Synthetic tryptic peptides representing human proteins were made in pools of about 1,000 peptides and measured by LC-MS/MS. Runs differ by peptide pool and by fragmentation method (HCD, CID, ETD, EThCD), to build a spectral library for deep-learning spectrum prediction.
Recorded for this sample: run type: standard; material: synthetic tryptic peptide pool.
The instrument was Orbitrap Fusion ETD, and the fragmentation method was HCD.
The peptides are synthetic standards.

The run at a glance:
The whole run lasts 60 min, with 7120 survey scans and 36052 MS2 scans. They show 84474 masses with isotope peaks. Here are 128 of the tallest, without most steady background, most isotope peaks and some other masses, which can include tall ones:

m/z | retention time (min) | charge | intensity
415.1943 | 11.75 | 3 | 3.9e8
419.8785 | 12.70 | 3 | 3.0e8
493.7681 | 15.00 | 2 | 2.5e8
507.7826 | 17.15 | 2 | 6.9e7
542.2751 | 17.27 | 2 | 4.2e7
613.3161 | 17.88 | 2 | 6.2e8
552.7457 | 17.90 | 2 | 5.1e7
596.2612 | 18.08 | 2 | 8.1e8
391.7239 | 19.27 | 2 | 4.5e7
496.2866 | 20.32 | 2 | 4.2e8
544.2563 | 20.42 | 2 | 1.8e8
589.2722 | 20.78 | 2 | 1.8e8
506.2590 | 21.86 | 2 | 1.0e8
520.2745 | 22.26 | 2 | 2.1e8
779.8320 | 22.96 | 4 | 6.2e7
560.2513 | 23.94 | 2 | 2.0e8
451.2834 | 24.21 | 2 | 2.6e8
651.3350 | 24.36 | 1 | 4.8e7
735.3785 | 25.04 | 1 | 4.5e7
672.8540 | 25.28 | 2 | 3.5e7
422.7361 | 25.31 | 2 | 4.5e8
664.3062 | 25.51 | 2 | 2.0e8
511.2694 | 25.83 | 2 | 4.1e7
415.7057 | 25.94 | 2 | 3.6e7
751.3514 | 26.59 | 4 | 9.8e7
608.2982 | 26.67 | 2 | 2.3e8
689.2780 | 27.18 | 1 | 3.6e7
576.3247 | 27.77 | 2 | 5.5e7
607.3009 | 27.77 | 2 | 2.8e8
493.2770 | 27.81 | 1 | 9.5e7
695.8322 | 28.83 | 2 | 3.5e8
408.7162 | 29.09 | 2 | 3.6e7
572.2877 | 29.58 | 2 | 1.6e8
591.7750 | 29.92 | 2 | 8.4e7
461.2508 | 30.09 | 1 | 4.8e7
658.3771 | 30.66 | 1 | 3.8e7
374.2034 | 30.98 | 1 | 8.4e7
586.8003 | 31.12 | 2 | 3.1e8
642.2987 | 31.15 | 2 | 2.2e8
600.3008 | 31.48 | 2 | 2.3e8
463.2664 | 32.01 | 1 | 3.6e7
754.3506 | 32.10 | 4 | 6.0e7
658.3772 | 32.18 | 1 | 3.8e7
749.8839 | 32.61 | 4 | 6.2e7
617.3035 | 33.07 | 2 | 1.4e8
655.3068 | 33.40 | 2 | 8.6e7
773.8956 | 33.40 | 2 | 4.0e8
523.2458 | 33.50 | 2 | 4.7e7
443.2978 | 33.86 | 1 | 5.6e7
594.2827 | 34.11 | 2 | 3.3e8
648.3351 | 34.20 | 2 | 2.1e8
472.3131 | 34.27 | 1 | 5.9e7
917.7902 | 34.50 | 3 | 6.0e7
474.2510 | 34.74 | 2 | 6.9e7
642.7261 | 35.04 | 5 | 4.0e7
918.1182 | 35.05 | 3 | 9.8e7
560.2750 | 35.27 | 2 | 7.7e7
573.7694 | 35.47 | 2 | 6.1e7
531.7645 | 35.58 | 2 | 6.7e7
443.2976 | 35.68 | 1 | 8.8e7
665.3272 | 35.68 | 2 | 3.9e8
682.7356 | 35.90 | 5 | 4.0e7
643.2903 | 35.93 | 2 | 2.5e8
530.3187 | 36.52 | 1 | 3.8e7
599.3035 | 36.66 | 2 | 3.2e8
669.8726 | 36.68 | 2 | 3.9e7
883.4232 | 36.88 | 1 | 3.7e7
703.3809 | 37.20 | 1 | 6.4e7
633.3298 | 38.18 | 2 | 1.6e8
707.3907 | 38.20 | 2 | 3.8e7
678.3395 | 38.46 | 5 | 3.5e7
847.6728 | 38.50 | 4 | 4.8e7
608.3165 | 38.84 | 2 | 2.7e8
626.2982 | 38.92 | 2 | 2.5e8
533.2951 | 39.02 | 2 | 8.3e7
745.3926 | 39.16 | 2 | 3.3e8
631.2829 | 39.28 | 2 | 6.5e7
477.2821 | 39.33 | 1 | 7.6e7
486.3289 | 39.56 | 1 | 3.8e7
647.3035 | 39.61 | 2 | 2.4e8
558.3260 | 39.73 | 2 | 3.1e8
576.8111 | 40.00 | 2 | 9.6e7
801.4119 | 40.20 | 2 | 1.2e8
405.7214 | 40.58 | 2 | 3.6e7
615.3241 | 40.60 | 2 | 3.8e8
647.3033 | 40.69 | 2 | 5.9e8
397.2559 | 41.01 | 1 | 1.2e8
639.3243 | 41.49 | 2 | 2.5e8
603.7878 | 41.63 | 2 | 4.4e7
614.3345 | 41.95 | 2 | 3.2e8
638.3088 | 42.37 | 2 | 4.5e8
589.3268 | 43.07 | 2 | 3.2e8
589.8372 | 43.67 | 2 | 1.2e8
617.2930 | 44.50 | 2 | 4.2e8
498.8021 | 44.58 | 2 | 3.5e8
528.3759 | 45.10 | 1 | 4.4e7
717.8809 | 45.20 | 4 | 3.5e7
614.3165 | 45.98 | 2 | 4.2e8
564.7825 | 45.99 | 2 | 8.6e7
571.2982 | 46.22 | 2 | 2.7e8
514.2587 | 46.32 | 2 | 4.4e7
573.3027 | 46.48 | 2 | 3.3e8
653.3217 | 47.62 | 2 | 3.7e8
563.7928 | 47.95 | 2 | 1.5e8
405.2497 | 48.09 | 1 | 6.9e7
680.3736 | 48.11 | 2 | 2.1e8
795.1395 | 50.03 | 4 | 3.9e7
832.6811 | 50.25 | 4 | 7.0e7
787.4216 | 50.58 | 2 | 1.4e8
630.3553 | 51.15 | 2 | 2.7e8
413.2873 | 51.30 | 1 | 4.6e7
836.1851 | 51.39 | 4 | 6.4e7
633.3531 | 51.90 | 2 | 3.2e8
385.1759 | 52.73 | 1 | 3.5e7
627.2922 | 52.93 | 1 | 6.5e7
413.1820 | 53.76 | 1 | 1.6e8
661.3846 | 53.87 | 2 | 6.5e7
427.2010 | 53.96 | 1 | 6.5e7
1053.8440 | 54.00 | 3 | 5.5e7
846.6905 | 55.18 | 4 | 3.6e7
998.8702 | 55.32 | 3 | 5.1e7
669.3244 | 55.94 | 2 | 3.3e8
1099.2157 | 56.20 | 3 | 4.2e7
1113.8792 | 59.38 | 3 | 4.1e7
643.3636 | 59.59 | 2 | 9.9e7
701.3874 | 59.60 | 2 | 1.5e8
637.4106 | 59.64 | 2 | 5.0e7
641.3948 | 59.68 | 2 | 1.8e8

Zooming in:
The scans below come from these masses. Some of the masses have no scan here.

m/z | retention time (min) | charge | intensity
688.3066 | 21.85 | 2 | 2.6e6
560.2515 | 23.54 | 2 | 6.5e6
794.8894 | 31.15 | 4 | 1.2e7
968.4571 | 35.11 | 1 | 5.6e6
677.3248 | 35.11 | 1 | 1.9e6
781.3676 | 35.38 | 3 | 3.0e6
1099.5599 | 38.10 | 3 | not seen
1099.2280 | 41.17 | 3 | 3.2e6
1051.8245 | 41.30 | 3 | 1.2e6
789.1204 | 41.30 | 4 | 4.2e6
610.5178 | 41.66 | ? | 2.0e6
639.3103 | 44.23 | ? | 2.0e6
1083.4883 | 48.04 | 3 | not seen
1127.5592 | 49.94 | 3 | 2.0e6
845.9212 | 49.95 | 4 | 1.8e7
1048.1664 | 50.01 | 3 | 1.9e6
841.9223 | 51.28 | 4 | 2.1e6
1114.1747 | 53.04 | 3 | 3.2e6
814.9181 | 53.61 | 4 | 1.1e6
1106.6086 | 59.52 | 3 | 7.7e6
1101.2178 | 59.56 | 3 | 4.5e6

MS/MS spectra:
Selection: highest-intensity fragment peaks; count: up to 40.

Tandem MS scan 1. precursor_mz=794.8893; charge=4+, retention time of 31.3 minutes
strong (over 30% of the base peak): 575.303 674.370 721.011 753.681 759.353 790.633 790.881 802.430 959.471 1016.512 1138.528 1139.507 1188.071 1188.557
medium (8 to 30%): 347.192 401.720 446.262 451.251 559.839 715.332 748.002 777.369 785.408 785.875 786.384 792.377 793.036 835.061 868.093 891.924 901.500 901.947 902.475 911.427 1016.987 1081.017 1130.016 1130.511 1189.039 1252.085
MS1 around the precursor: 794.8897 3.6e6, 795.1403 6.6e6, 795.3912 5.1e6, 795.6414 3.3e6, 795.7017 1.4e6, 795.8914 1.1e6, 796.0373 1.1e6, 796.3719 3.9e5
Matched peaks: none
Proposed sequence: ATADTC[+57.0215]QSIQNLFGIPAELMEPSQSLPEK isolated at M+1 (outside chance); SGGGGGGGFGRVSLAGAC[+57.0215]GVGGYGSRSLYNLGGSK (outside chance)
More than one sequence is compatible with the scan.

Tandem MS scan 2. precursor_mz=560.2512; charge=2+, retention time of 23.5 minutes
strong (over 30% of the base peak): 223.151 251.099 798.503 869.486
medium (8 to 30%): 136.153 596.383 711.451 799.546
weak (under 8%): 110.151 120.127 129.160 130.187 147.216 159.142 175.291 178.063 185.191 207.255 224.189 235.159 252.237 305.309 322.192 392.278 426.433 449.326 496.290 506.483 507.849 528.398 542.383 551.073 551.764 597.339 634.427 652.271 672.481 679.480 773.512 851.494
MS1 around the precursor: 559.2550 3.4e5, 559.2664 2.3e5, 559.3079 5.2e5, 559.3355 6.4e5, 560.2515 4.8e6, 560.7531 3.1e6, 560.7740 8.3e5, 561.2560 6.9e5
Matched peaks: none
Proposed sequence: unknown

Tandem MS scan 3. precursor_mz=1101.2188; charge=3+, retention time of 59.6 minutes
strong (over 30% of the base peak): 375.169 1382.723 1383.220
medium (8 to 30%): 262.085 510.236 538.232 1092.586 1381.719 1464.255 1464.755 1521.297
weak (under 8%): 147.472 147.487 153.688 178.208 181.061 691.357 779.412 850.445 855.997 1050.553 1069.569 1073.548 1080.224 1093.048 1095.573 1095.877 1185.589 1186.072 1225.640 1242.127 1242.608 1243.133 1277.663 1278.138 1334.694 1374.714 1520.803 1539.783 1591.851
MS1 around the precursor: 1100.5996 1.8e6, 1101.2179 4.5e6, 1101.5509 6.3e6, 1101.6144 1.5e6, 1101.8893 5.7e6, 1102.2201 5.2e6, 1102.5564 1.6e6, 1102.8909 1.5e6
Matched peaks:
| m/z | ion |
|---|---|
| 262.085 | b2 |
| 375.169 | b3 |
| 510.236 | a4 |
| 538.232 | b4 |
| 691.357 | y12++ |
| 779.412 | y6 |
| 850.445 | y7 |
| 1050.553 | y9 |
| 1095.573 | parent-NH3+++ |
| 1185.589 | y21++ |
| 1186.072 | y21++ iso1 |
| 1242.127 | y22++ |
| 1242.608 | y22++ iso1 |
| 1277.663 | y23++ |
| 1381.719 | y12 |
| 1382.723 | y25++ |
| 1383.220 | y25++ iso1 |
| 1464.255 | y26++ |
| 1464.755 | y26++ iso1 |
| 1520.803 | y27++ |
| 1521.297 | y27++ iso1 |
| 1539.783 | y14 |
Proposed sequence: NM[+15.9949]LYPLALSYLC[+57.0215]HAVSAPYASLASELFQR (probable)

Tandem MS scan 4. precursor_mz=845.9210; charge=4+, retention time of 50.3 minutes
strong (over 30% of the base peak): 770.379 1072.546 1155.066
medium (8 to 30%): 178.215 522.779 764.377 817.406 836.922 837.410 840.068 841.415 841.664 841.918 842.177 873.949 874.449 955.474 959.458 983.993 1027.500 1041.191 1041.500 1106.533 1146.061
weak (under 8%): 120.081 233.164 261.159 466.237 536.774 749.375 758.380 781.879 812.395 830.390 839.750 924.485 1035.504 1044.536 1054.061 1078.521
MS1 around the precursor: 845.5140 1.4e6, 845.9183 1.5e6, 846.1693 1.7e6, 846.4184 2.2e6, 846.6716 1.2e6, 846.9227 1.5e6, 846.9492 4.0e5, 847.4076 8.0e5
Matched peaks:
| m/z | ion |
|---|---|
| 120.081 | immonium F |
| 233.164 | a2 |
| 261.159 | b2 |
| 536.774 | b9++ |
| 770.379 | y21+++ |
| 781.879 | y13++ |
| 812.395 | b7 |
| 817.406 | y14++ |
| 841.415 | parent-H2O++++ |
| 841.664 | parent-NH3++++ |
| 841.918 | parent-NH3++++ iso1 |
| 842.177 | parent-NH3++++ iso2 |
| 873.949 | y15++ |
| 874.449 | b16++ |
| 955.474 | y16++ |
| 959.458 | b8 |
| 983.993 | y17++ |
| 1027.500 | y18++ |
| 1035.504 | y9 |
| 1044.536 | a9 |
| 1072.546 | b9 |
| 1078.521 | y29+++ |
| 1106.533 | y20++ |
| 1146.061 | y21-H2O++ |
| 1155.066 | y21++ |
Proposed sequence: FLGELHDFIPGTSGYLAYHVQNEINM[+15.9949]SAIK (probable)

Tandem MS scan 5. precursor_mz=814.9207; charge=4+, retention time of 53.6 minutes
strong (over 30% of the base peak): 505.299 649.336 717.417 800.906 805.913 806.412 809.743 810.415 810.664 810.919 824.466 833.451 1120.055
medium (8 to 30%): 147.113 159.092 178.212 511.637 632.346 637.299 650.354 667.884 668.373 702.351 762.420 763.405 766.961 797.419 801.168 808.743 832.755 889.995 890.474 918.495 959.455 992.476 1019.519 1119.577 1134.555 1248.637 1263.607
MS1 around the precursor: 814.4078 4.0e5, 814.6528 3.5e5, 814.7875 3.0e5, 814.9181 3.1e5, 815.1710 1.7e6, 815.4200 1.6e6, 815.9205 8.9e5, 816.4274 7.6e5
Matched peaks:
| m/z | ion |
|---|---|
| 147.113 | y1 |
| 159.092 | immonium W |
| 505.299 | b10++ |
| 511.637 | b15+++ |
| 649.336 | y5 |
| 667.884 | b13++ |
| 717.417 | b14++ |
| 762.420 | y6 |
| 766.961 | b15++ |
| 808.743 | b23+++ |
| 810.415 | parent-H2O++++ |
| 810.664 | parent-NH3++++ |
| 810.919 | parent-NH3++++ iso1 |
| 824.466 | b16++ |
| 833.451 | y7 |
| 889.995 | b17++ |
| 918.495 | b18++ |
| 1119.577 | b22++ |
| 1134.555 | y9 |
| 1263.607 | y10 |
Proposed sequence: HLLHLPGLGAPVEVVDMGGTEDWALC[+57.0215]QTLK (probable)

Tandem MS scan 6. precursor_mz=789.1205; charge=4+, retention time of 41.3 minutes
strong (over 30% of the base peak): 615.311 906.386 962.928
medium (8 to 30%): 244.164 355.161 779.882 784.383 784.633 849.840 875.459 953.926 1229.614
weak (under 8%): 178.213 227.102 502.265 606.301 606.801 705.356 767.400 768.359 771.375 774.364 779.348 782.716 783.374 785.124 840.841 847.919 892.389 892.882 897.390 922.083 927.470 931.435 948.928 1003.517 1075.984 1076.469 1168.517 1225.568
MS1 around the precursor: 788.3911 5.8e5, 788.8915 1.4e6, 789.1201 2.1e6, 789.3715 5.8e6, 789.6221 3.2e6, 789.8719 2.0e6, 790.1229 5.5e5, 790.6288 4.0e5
Matched peaks:
| m/z | ion |
|---|---|
| 227.102 | int(PE) |
| 244.164 | y2 |
| 355.161 | int(PEQ) |
| 502.265 | y9++ |
| 606.301 | y11-H2O++ |
| 606.801 | y11-NH3++ |
| 615.311 | y11++ |
| 705.356 | y6 |
| 779.348 | b22+++ |
| 840.841 | b16-H2O++ |
| 849.840 | b16++ |
| 875.459 | y8 |
| 897.390 | b17-H2O++ |
| 906.386 | b17++ |
| 953.926 | b18-H2O++ |
| 962.928 | b18++ |
| 1003.517 | y9 |
| 1075.984 | b20++ |
| 1076.469 | b20++ iso1 |
| 1168.517 | b22++ |
| 1229.614 | y11 |
Proposed sequence: EAADGHPAM[+15.9949]SSHFTQDLLPEQGIQDAFPK (probable)

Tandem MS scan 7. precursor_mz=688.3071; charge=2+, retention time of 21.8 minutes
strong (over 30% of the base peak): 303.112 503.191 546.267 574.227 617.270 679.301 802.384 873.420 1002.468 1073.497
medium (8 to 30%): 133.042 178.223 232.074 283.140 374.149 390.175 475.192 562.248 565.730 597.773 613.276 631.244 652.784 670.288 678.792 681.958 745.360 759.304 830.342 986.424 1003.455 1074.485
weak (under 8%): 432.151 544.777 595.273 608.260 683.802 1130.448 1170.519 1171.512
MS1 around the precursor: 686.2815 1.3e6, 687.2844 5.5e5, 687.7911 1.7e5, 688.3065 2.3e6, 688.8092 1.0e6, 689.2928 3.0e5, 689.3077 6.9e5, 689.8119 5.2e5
Matched peaks:
| m/z | ion |
|---|---|
| 133.042 | immonium C(cam) |
| 232.074 | int(AC[+57.0215]) |
| 303.112 | b3 |
| 374.149 | b4 |
| 390.175 | y3 |
| 432.151 | int(AC[+57.0215]AE) |
| 475.192 | a5 |
| 503.191 | b5 |
| 546.267 | y5 |
| 562.248 | b12++ |
| 574.227 | b6 |
| 597.773 | b13++ |
| 608.260 | y12-H2O++ |
| 617.270 | y12++ |
| 631.244 | b7 |
| 652.784 | y13++ |
| 679.301 | parent-H2O++ |
| 745.360 | y7 |
| 759.304 | b8 |
| 802.384 | y8 |
| 830.342 | b9 |
| 873.420 | y9 |
| 986.424 | b11 |
| 1002.468 | y10 |
| 1003.455 | y10 iso1 |
| 1073.497 | y11 |
| 1074.485 | y11 iso1 |
Proposed sequence: AAC[+57.0215]AEAGQAGVHAY (secure)

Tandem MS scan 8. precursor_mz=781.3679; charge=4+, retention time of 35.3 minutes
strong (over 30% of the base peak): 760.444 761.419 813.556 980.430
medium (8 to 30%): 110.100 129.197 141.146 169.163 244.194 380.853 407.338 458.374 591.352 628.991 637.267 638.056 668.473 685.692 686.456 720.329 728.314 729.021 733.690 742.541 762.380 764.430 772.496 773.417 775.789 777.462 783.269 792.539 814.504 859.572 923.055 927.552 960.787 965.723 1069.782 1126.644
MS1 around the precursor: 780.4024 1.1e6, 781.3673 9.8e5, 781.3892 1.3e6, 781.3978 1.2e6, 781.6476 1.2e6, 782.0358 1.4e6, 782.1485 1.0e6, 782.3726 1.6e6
Matched peaks: none
Proposed sequence: unknown

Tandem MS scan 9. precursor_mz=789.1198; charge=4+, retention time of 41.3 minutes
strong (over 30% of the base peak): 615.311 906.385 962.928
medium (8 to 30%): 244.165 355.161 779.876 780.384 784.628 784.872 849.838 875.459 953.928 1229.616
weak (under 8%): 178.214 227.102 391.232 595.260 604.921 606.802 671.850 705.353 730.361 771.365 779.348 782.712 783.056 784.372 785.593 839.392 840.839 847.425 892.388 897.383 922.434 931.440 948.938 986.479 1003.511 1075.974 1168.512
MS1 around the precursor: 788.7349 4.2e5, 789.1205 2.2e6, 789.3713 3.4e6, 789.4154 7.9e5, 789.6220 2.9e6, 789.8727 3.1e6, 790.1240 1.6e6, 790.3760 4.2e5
Same precursor as scan 6 and at about the same time. Shared peaks include that scan's b22++, b22+++, y2, y6, y8, y9, y11 and y11++.
Matched peaks:
| m/z | ion |
|---|---|
| 227.102 | int(PE) |
| 244.165 | y2 |
| 355.161 | int(PEQ) |
| 391.232 | y3 |
| 606.802 | y11-NH3++ |
| 615.311 | y11++ |
| 671.850 | y12++ |
| 705.353 | y6 |
| 779.348 | b22+++ |
| 840.839 | b16-H2O++ |
| 849.838 | b16++ |
| 875.459 | y8 |
| 897.383 | b17-H2O++ |
| 906.385 | b17++ |
| 953.928 | b18-H2O++ |
| 962.928 | b18++ |
| 986.479 | y9-NH3 |
| 1003.511 | y9 |
| 1075.974 | b20++ |
| 1168.512 | b22++ |
| 1229.616 | y11 |
Proposed sequence: EAADGHPAM[+15.9949]SSHFTQDLLPEQGIQDAFPK (probable)

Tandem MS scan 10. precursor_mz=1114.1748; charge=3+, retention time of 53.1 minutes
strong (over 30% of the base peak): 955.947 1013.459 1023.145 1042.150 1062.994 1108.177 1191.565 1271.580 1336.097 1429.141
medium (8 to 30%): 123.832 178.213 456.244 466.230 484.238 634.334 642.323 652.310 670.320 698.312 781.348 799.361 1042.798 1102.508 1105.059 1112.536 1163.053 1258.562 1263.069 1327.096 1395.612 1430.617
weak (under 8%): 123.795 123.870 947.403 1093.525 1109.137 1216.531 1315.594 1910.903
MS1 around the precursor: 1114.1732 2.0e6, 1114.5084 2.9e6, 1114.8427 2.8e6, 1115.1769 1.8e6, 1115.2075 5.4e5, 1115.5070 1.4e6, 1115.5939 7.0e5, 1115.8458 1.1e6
Matched peaks:
| m/z | ion |
|---|---|
| 456.244 | a5 |
| 466.230 | b5-H2O |
| 484.238 | b5 |
| 634.334 | y5 |
| 642.323 | a6 |
| 652.310 | b6-H2O |
| 670.320 | b6 |
| 698.312 | y11++ |
| 781.348 | b7-H2O |
| 799.361 | b7 |
| 955.947 | y16++ |
| 1013.459 | y17++ |
| 1023.145 | y26+++ |
| 1042.150 | y27+++ |
| 1062.994 | y18++ |
| 1108.177 | parent-H2O+++ |
| 1112.536 | y19++ |
| 1163.053 | y20++ |
| 1191.565 | y21++ |
| 1216.531 | b11 |
| 1258.562 | y10 |
| 1263.069 | y22-NH3++ |
| 1271.580 | y22++ |
| 1315.594 | b12 |
| 1327.096 | y23-H2O++ |
| 1336.097 | y23++ |
| 1395.612 | y11 |
| 1429.141 | y24++ |
| 1430.617 | b13 |
| 1910.903 | y16 |
Proposed sequence: TDGPLWEC[+57.0215]GTVVDPTAFVHSC[+57.0215]VYDLC[+57.0215]SVR (probable)

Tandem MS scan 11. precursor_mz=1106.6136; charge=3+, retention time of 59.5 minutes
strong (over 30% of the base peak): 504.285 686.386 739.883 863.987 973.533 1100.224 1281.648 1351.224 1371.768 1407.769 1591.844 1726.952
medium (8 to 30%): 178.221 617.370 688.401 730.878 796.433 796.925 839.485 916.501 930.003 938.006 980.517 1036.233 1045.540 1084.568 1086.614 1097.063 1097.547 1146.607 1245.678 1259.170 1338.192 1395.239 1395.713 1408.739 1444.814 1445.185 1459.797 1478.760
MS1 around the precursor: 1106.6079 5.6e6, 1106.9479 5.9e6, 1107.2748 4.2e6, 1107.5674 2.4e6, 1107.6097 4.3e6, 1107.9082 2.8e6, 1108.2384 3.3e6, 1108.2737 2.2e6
Matched peaks:
| m/z | ion |
|---|---|
| 504.285 | y4 |
| 617.370 | y5 |
| 688.401 | y6 |
| 730.878 | b13-H2O++ |
| 739.883 | b13++ |
| 796.433 | b14++ |
| 796.925 | b14++ iso1 |
| 863.987 | y16++ |
| 916.501 | y8 |
| 930.003 | b17++ |
| 980.517 | b18++ |
| 1045.540 | y9 |
| 1086.614 | b20++ |
| 1146.607 | y10 |
| 1245.678 | y11 |
| 1259.170 | b23++ |
| 1351.224 | b25++ |
| 1407.769 | b26++ |
| 1459.797 | y13 |
| 1478.760 | b13 |
| 1591.844 | b14 |
| 1726.952 | y16 |
Proposed sequence: LLPHSSVLTWNTEIPGITLVTEDIALPLM[+15.9949]K (probable)

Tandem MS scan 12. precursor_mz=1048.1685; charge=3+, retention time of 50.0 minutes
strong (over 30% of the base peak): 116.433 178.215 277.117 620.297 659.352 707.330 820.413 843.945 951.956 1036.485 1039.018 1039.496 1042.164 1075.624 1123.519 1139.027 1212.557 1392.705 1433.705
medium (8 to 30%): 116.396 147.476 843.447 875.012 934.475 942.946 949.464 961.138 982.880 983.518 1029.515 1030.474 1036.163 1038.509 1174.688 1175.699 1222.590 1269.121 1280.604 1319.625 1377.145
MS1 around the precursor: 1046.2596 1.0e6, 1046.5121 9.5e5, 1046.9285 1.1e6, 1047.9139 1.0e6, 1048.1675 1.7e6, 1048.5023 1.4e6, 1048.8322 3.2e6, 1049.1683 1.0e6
Matched peaks:
| m/z | ion |
|---|---|
| 277.117 | b2 |
| 620.297 | y6 |
| 707.330 | y7 |
| 820.413 | y8 |
| 949.464 | y9 |
| 951.956 | b17-H2O++ |
| 1036.485 | y10 |
| 1042.164 | parent-H2O+++ |
| 1123.519 | y11 |
| 1139.027 | y22++ |
| 1212.557 | y23++ |
| 1222.590 | y12 |
| 1269.121 | y24++ |
| 1319.625 | y25++ |
| 1377.145 | y26++ |
Proposed sequence: FEIDTLFNLQHTGSESTVSSEISSAAESR (probable)

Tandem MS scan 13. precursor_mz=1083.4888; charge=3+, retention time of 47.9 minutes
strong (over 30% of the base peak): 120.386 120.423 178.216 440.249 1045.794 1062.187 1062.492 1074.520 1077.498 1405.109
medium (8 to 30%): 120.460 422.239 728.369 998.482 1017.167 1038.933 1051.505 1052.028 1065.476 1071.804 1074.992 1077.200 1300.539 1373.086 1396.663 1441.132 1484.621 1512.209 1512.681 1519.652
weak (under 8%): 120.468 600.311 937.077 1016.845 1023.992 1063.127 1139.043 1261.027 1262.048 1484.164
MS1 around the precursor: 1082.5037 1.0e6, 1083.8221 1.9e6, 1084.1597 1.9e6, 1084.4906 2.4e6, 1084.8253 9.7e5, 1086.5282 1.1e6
Matched peaks:
| m/z | ion |
|---|---|
| 422.239 | b5-H2O |
| 440.249 | b5 |
| 600.311 | y5 |
| 728.369 | y7 |
| 1023.992 | b19++ |
| 1038.933 | y19++ |
| 1045.794 | y29+++ |
| 1077.498 | parent-H2O+++ |
| 1261.027 | b23++ |
| 1405.109 | y25++ |
| 1484.164 | y27++ |
| 1519.652 | y28++ |
Proposed sequence: LPASAPLFM[+15.9949]LDLYHAM[+15.9949]AGDDDEDGAPAEQR (probable)

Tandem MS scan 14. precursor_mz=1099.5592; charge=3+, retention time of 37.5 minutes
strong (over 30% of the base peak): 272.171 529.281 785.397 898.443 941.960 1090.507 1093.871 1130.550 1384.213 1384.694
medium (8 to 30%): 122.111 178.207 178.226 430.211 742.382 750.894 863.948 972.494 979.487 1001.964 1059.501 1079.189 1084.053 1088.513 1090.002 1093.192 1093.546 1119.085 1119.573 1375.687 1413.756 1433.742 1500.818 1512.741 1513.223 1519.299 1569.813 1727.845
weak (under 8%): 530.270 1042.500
Matched peaks:
| m/z | ion |
|---|---|
| 272.171 | y2 |
| 430.211 | b4 |
| 529.281 | b5 |
| 530.270 | y9++ |
| 742.382 | y6 |
| 750.894 | b14++ |
| 785.397 | y14++ |
| 863.948 | b16++ |
| 898.443 | y16++ |
| 941.960 | y17++ |
| 972.494 | y8 |
| 1042.500 | y9-NH3 |
| 1059.501 | y9 |
| 1093.546 | parent-NH3+++ |
| 1093.871 | parent-NH3+++ iso1 |
| 1119.085 | b21++ |
| 1119.573 | b21++ iso1 |
| 1130.550 | y10 |
| 1375.687 | y25-NH3++ |
| 1384.213 | y25++ |
| 1384.694 | y25++ iso1 |
| 1413.756 | b13 |
| 1433.742 | y26++ |
| 1500.818 | b14 |
| 1512.741 | b28++ |
| 1513.223 | b28++ iso1 |
| 1569.813 | y14 |
Proposed sequence: MQAVVPLNKM[+15.9949]TAISPEPQTLASTEQNEVPR isolated at M+1 (probable)

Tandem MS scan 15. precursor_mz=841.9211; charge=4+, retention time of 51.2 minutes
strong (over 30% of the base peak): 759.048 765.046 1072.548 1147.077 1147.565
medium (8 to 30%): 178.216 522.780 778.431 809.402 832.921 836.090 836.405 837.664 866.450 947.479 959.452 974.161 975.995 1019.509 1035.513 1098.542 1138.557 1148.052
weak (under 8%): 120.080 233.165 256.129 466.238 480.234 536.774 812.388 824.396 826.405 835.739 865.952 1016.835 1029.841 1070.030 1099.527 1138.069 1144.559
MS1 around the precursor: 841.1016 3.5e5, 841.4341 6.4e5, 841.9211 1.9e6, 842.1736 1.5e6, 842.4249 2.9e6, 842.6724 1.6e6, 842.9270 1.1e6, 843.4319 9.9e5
Against scan 4, the neutral mass is about 16.00 Da lighter. Recurring here: scan 4's b7, b8, b9 and b9++. Shifted by that mass, divided by the ion's charge: scan 4's y9 to 1019.509, y14++ to 809.402, y15++ to 865.952, y16++ to 947.479, y17++ to 975.995.
Matched peaks:
| m/z | ion |
|---|---|
| 120.080 | immonium F |
| 233.165 | a2 |
| 256.129 | int(PGT) |
| 480.234 | b8++ |
| 536.774 | b9++ |
| 765.046 | y21+++ |
| 809.402 | y14++ |
| 812.388 | b7 |
| 837.664 | parent-NH3++++ |
| 865.952 | y15++ |
| 866.450 | y15++ iso1 |
| 947.479 | y16++ |
| 959.452 | b8 |
| 975.995 | y17++ |
| 1019.509 | y9 |
| 1035.513 | y28+++ |
| 1070.030 | y19++ |
| 1072.548 | b9 |
| 1098.542 | y20++ |
| 1138.069 | y21-H2O++ |
| 1138.557 | y21-NH3++ |
| 1147.077 | y21++ |
| 1147.565 | y10 |
Proposed sequence: FLGELHDFIPGTSGYLAYHVQNEINMSAIK (probable)

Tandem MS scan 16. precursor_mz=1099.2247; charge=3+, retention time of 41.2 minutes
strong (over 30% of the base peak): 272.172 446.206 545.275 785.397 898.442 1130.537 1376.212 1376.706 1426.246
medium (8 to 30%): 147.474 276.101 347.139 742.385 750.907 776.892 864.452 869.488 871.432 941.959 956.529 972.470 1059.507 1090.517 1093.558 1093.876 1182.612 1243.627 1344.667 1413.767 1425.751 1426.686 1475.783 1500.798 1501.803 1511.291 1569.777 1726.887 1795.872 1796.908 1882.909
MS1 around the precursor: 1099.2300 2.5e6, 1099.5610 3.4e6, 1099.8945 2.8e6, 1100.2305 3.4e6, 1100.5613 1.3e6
Matched peaks:
| m/z | ion |
|---|---|
| 272.172 | y2 |
| 276.101 | b2 |
| 347.139 | b3 |
| 446.206 | b4 |
| 545.275 | b5 |
| 742.385 | y6 |
| 750.907 | b14++ |
| 776.892 | y14-NH3++ |
| 785.397 | y14++ |
| 871.432 | y7 |
| 898.442 | y16++ |
| 941.959 | y17++ |
| 972.470 | y8 |
| 1059.507 | y9 |
| 1093.558 | parent-NH3+++ |
| 1093.876 | parent-NH3+++ iso1 |
| 1130.537 | y10 |
| 1243.627 | y11 |
| 1344.667 | y12 |
| 1376.212 | y25++ |
| 1376.706 | y25++ iso1 |
| 1413.767 | b13 |
| 1425.751 | y26++ |
| 1426.246 | y26++ iso1 |
| 1500.798 | b14 |
| 1501.803 | y28-H2O++ |
| 1569.777 | y14 |
| 1726.887 | b16 |
| 1795.872 | y16 |
| 1882.909 | y17 |
Proposed sequence: M[+15.9949]QAVVPLNKMTAISPEPQTLASTEQNEVPR (secure)

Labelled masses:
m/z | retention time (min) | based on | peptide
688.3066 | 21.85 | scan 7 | AAC[+57.0215]AEAGQAGVHAY
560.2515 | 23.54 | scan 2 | not assigned
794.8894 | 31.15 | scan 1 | ATADTC[+57.0215]QSIQNLFGIPAELMEPSQSLPEK isolated at M+1 (only a guess)
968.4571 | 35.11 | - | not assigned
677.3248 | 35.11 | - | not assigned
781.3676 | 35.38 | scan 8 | not assigned
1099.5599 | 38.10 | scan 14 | MQAVVPLNKM[+15.9949]TAISPEPQTLASTEQNEVPR isolated at M+1
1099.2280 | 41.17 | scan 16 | M[+15.9949]QAVVPLNKMTAISPEPQTLASTEQNEVPR
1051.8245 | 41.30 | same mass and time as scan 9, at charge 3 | EAADGHPAM[+15.9949]SSHFTQDLLPEQGIQDAFPK
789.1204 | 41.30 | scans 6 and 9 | EAADGHPAM[+15.9949]SSHFTQDLLPEQGIQDAFPK
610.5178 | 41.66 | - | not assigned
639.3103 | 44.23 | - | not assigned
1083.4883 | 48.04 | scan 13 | LPASAPLFM[+15.9949]LDLYHAM[+15.9949]AGDDDEDGAPAEQR
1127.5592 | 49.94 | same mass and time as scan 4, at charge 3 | FLGELHDFIPGTSGYLAYHVQNEINM[+15.9949]SAIK
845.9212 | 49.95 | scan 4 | FLGELHDFIPGTSGYLAYHVQNEINM[+15.9949]SAIK
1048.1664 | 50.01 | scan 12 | FEIDTLFNLQHTGSESTVSSEISSAAESR
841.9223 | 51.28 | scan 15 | FLGELHDFIPGTSGYLAYHVQNEINMSAIK
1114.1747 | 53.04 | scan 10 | TDGPLWEC[+57.0215]GTVVDPTAFVHSC[+57.0215]VYDLC[+57.0215]SVR
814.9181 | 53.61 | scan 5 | HLLHLPGLGAPVEVVDMGGTEDWALC[+57.0215]QTLK
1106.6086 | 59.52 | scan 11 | LLPHSSVLTWNTEIPGITLVTEDIALPLM[+15.9949]K
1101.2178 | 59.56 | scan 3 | NM[+15.9949]LYPLALSYLC[+57.0215]HAVSAPYASLASELFQR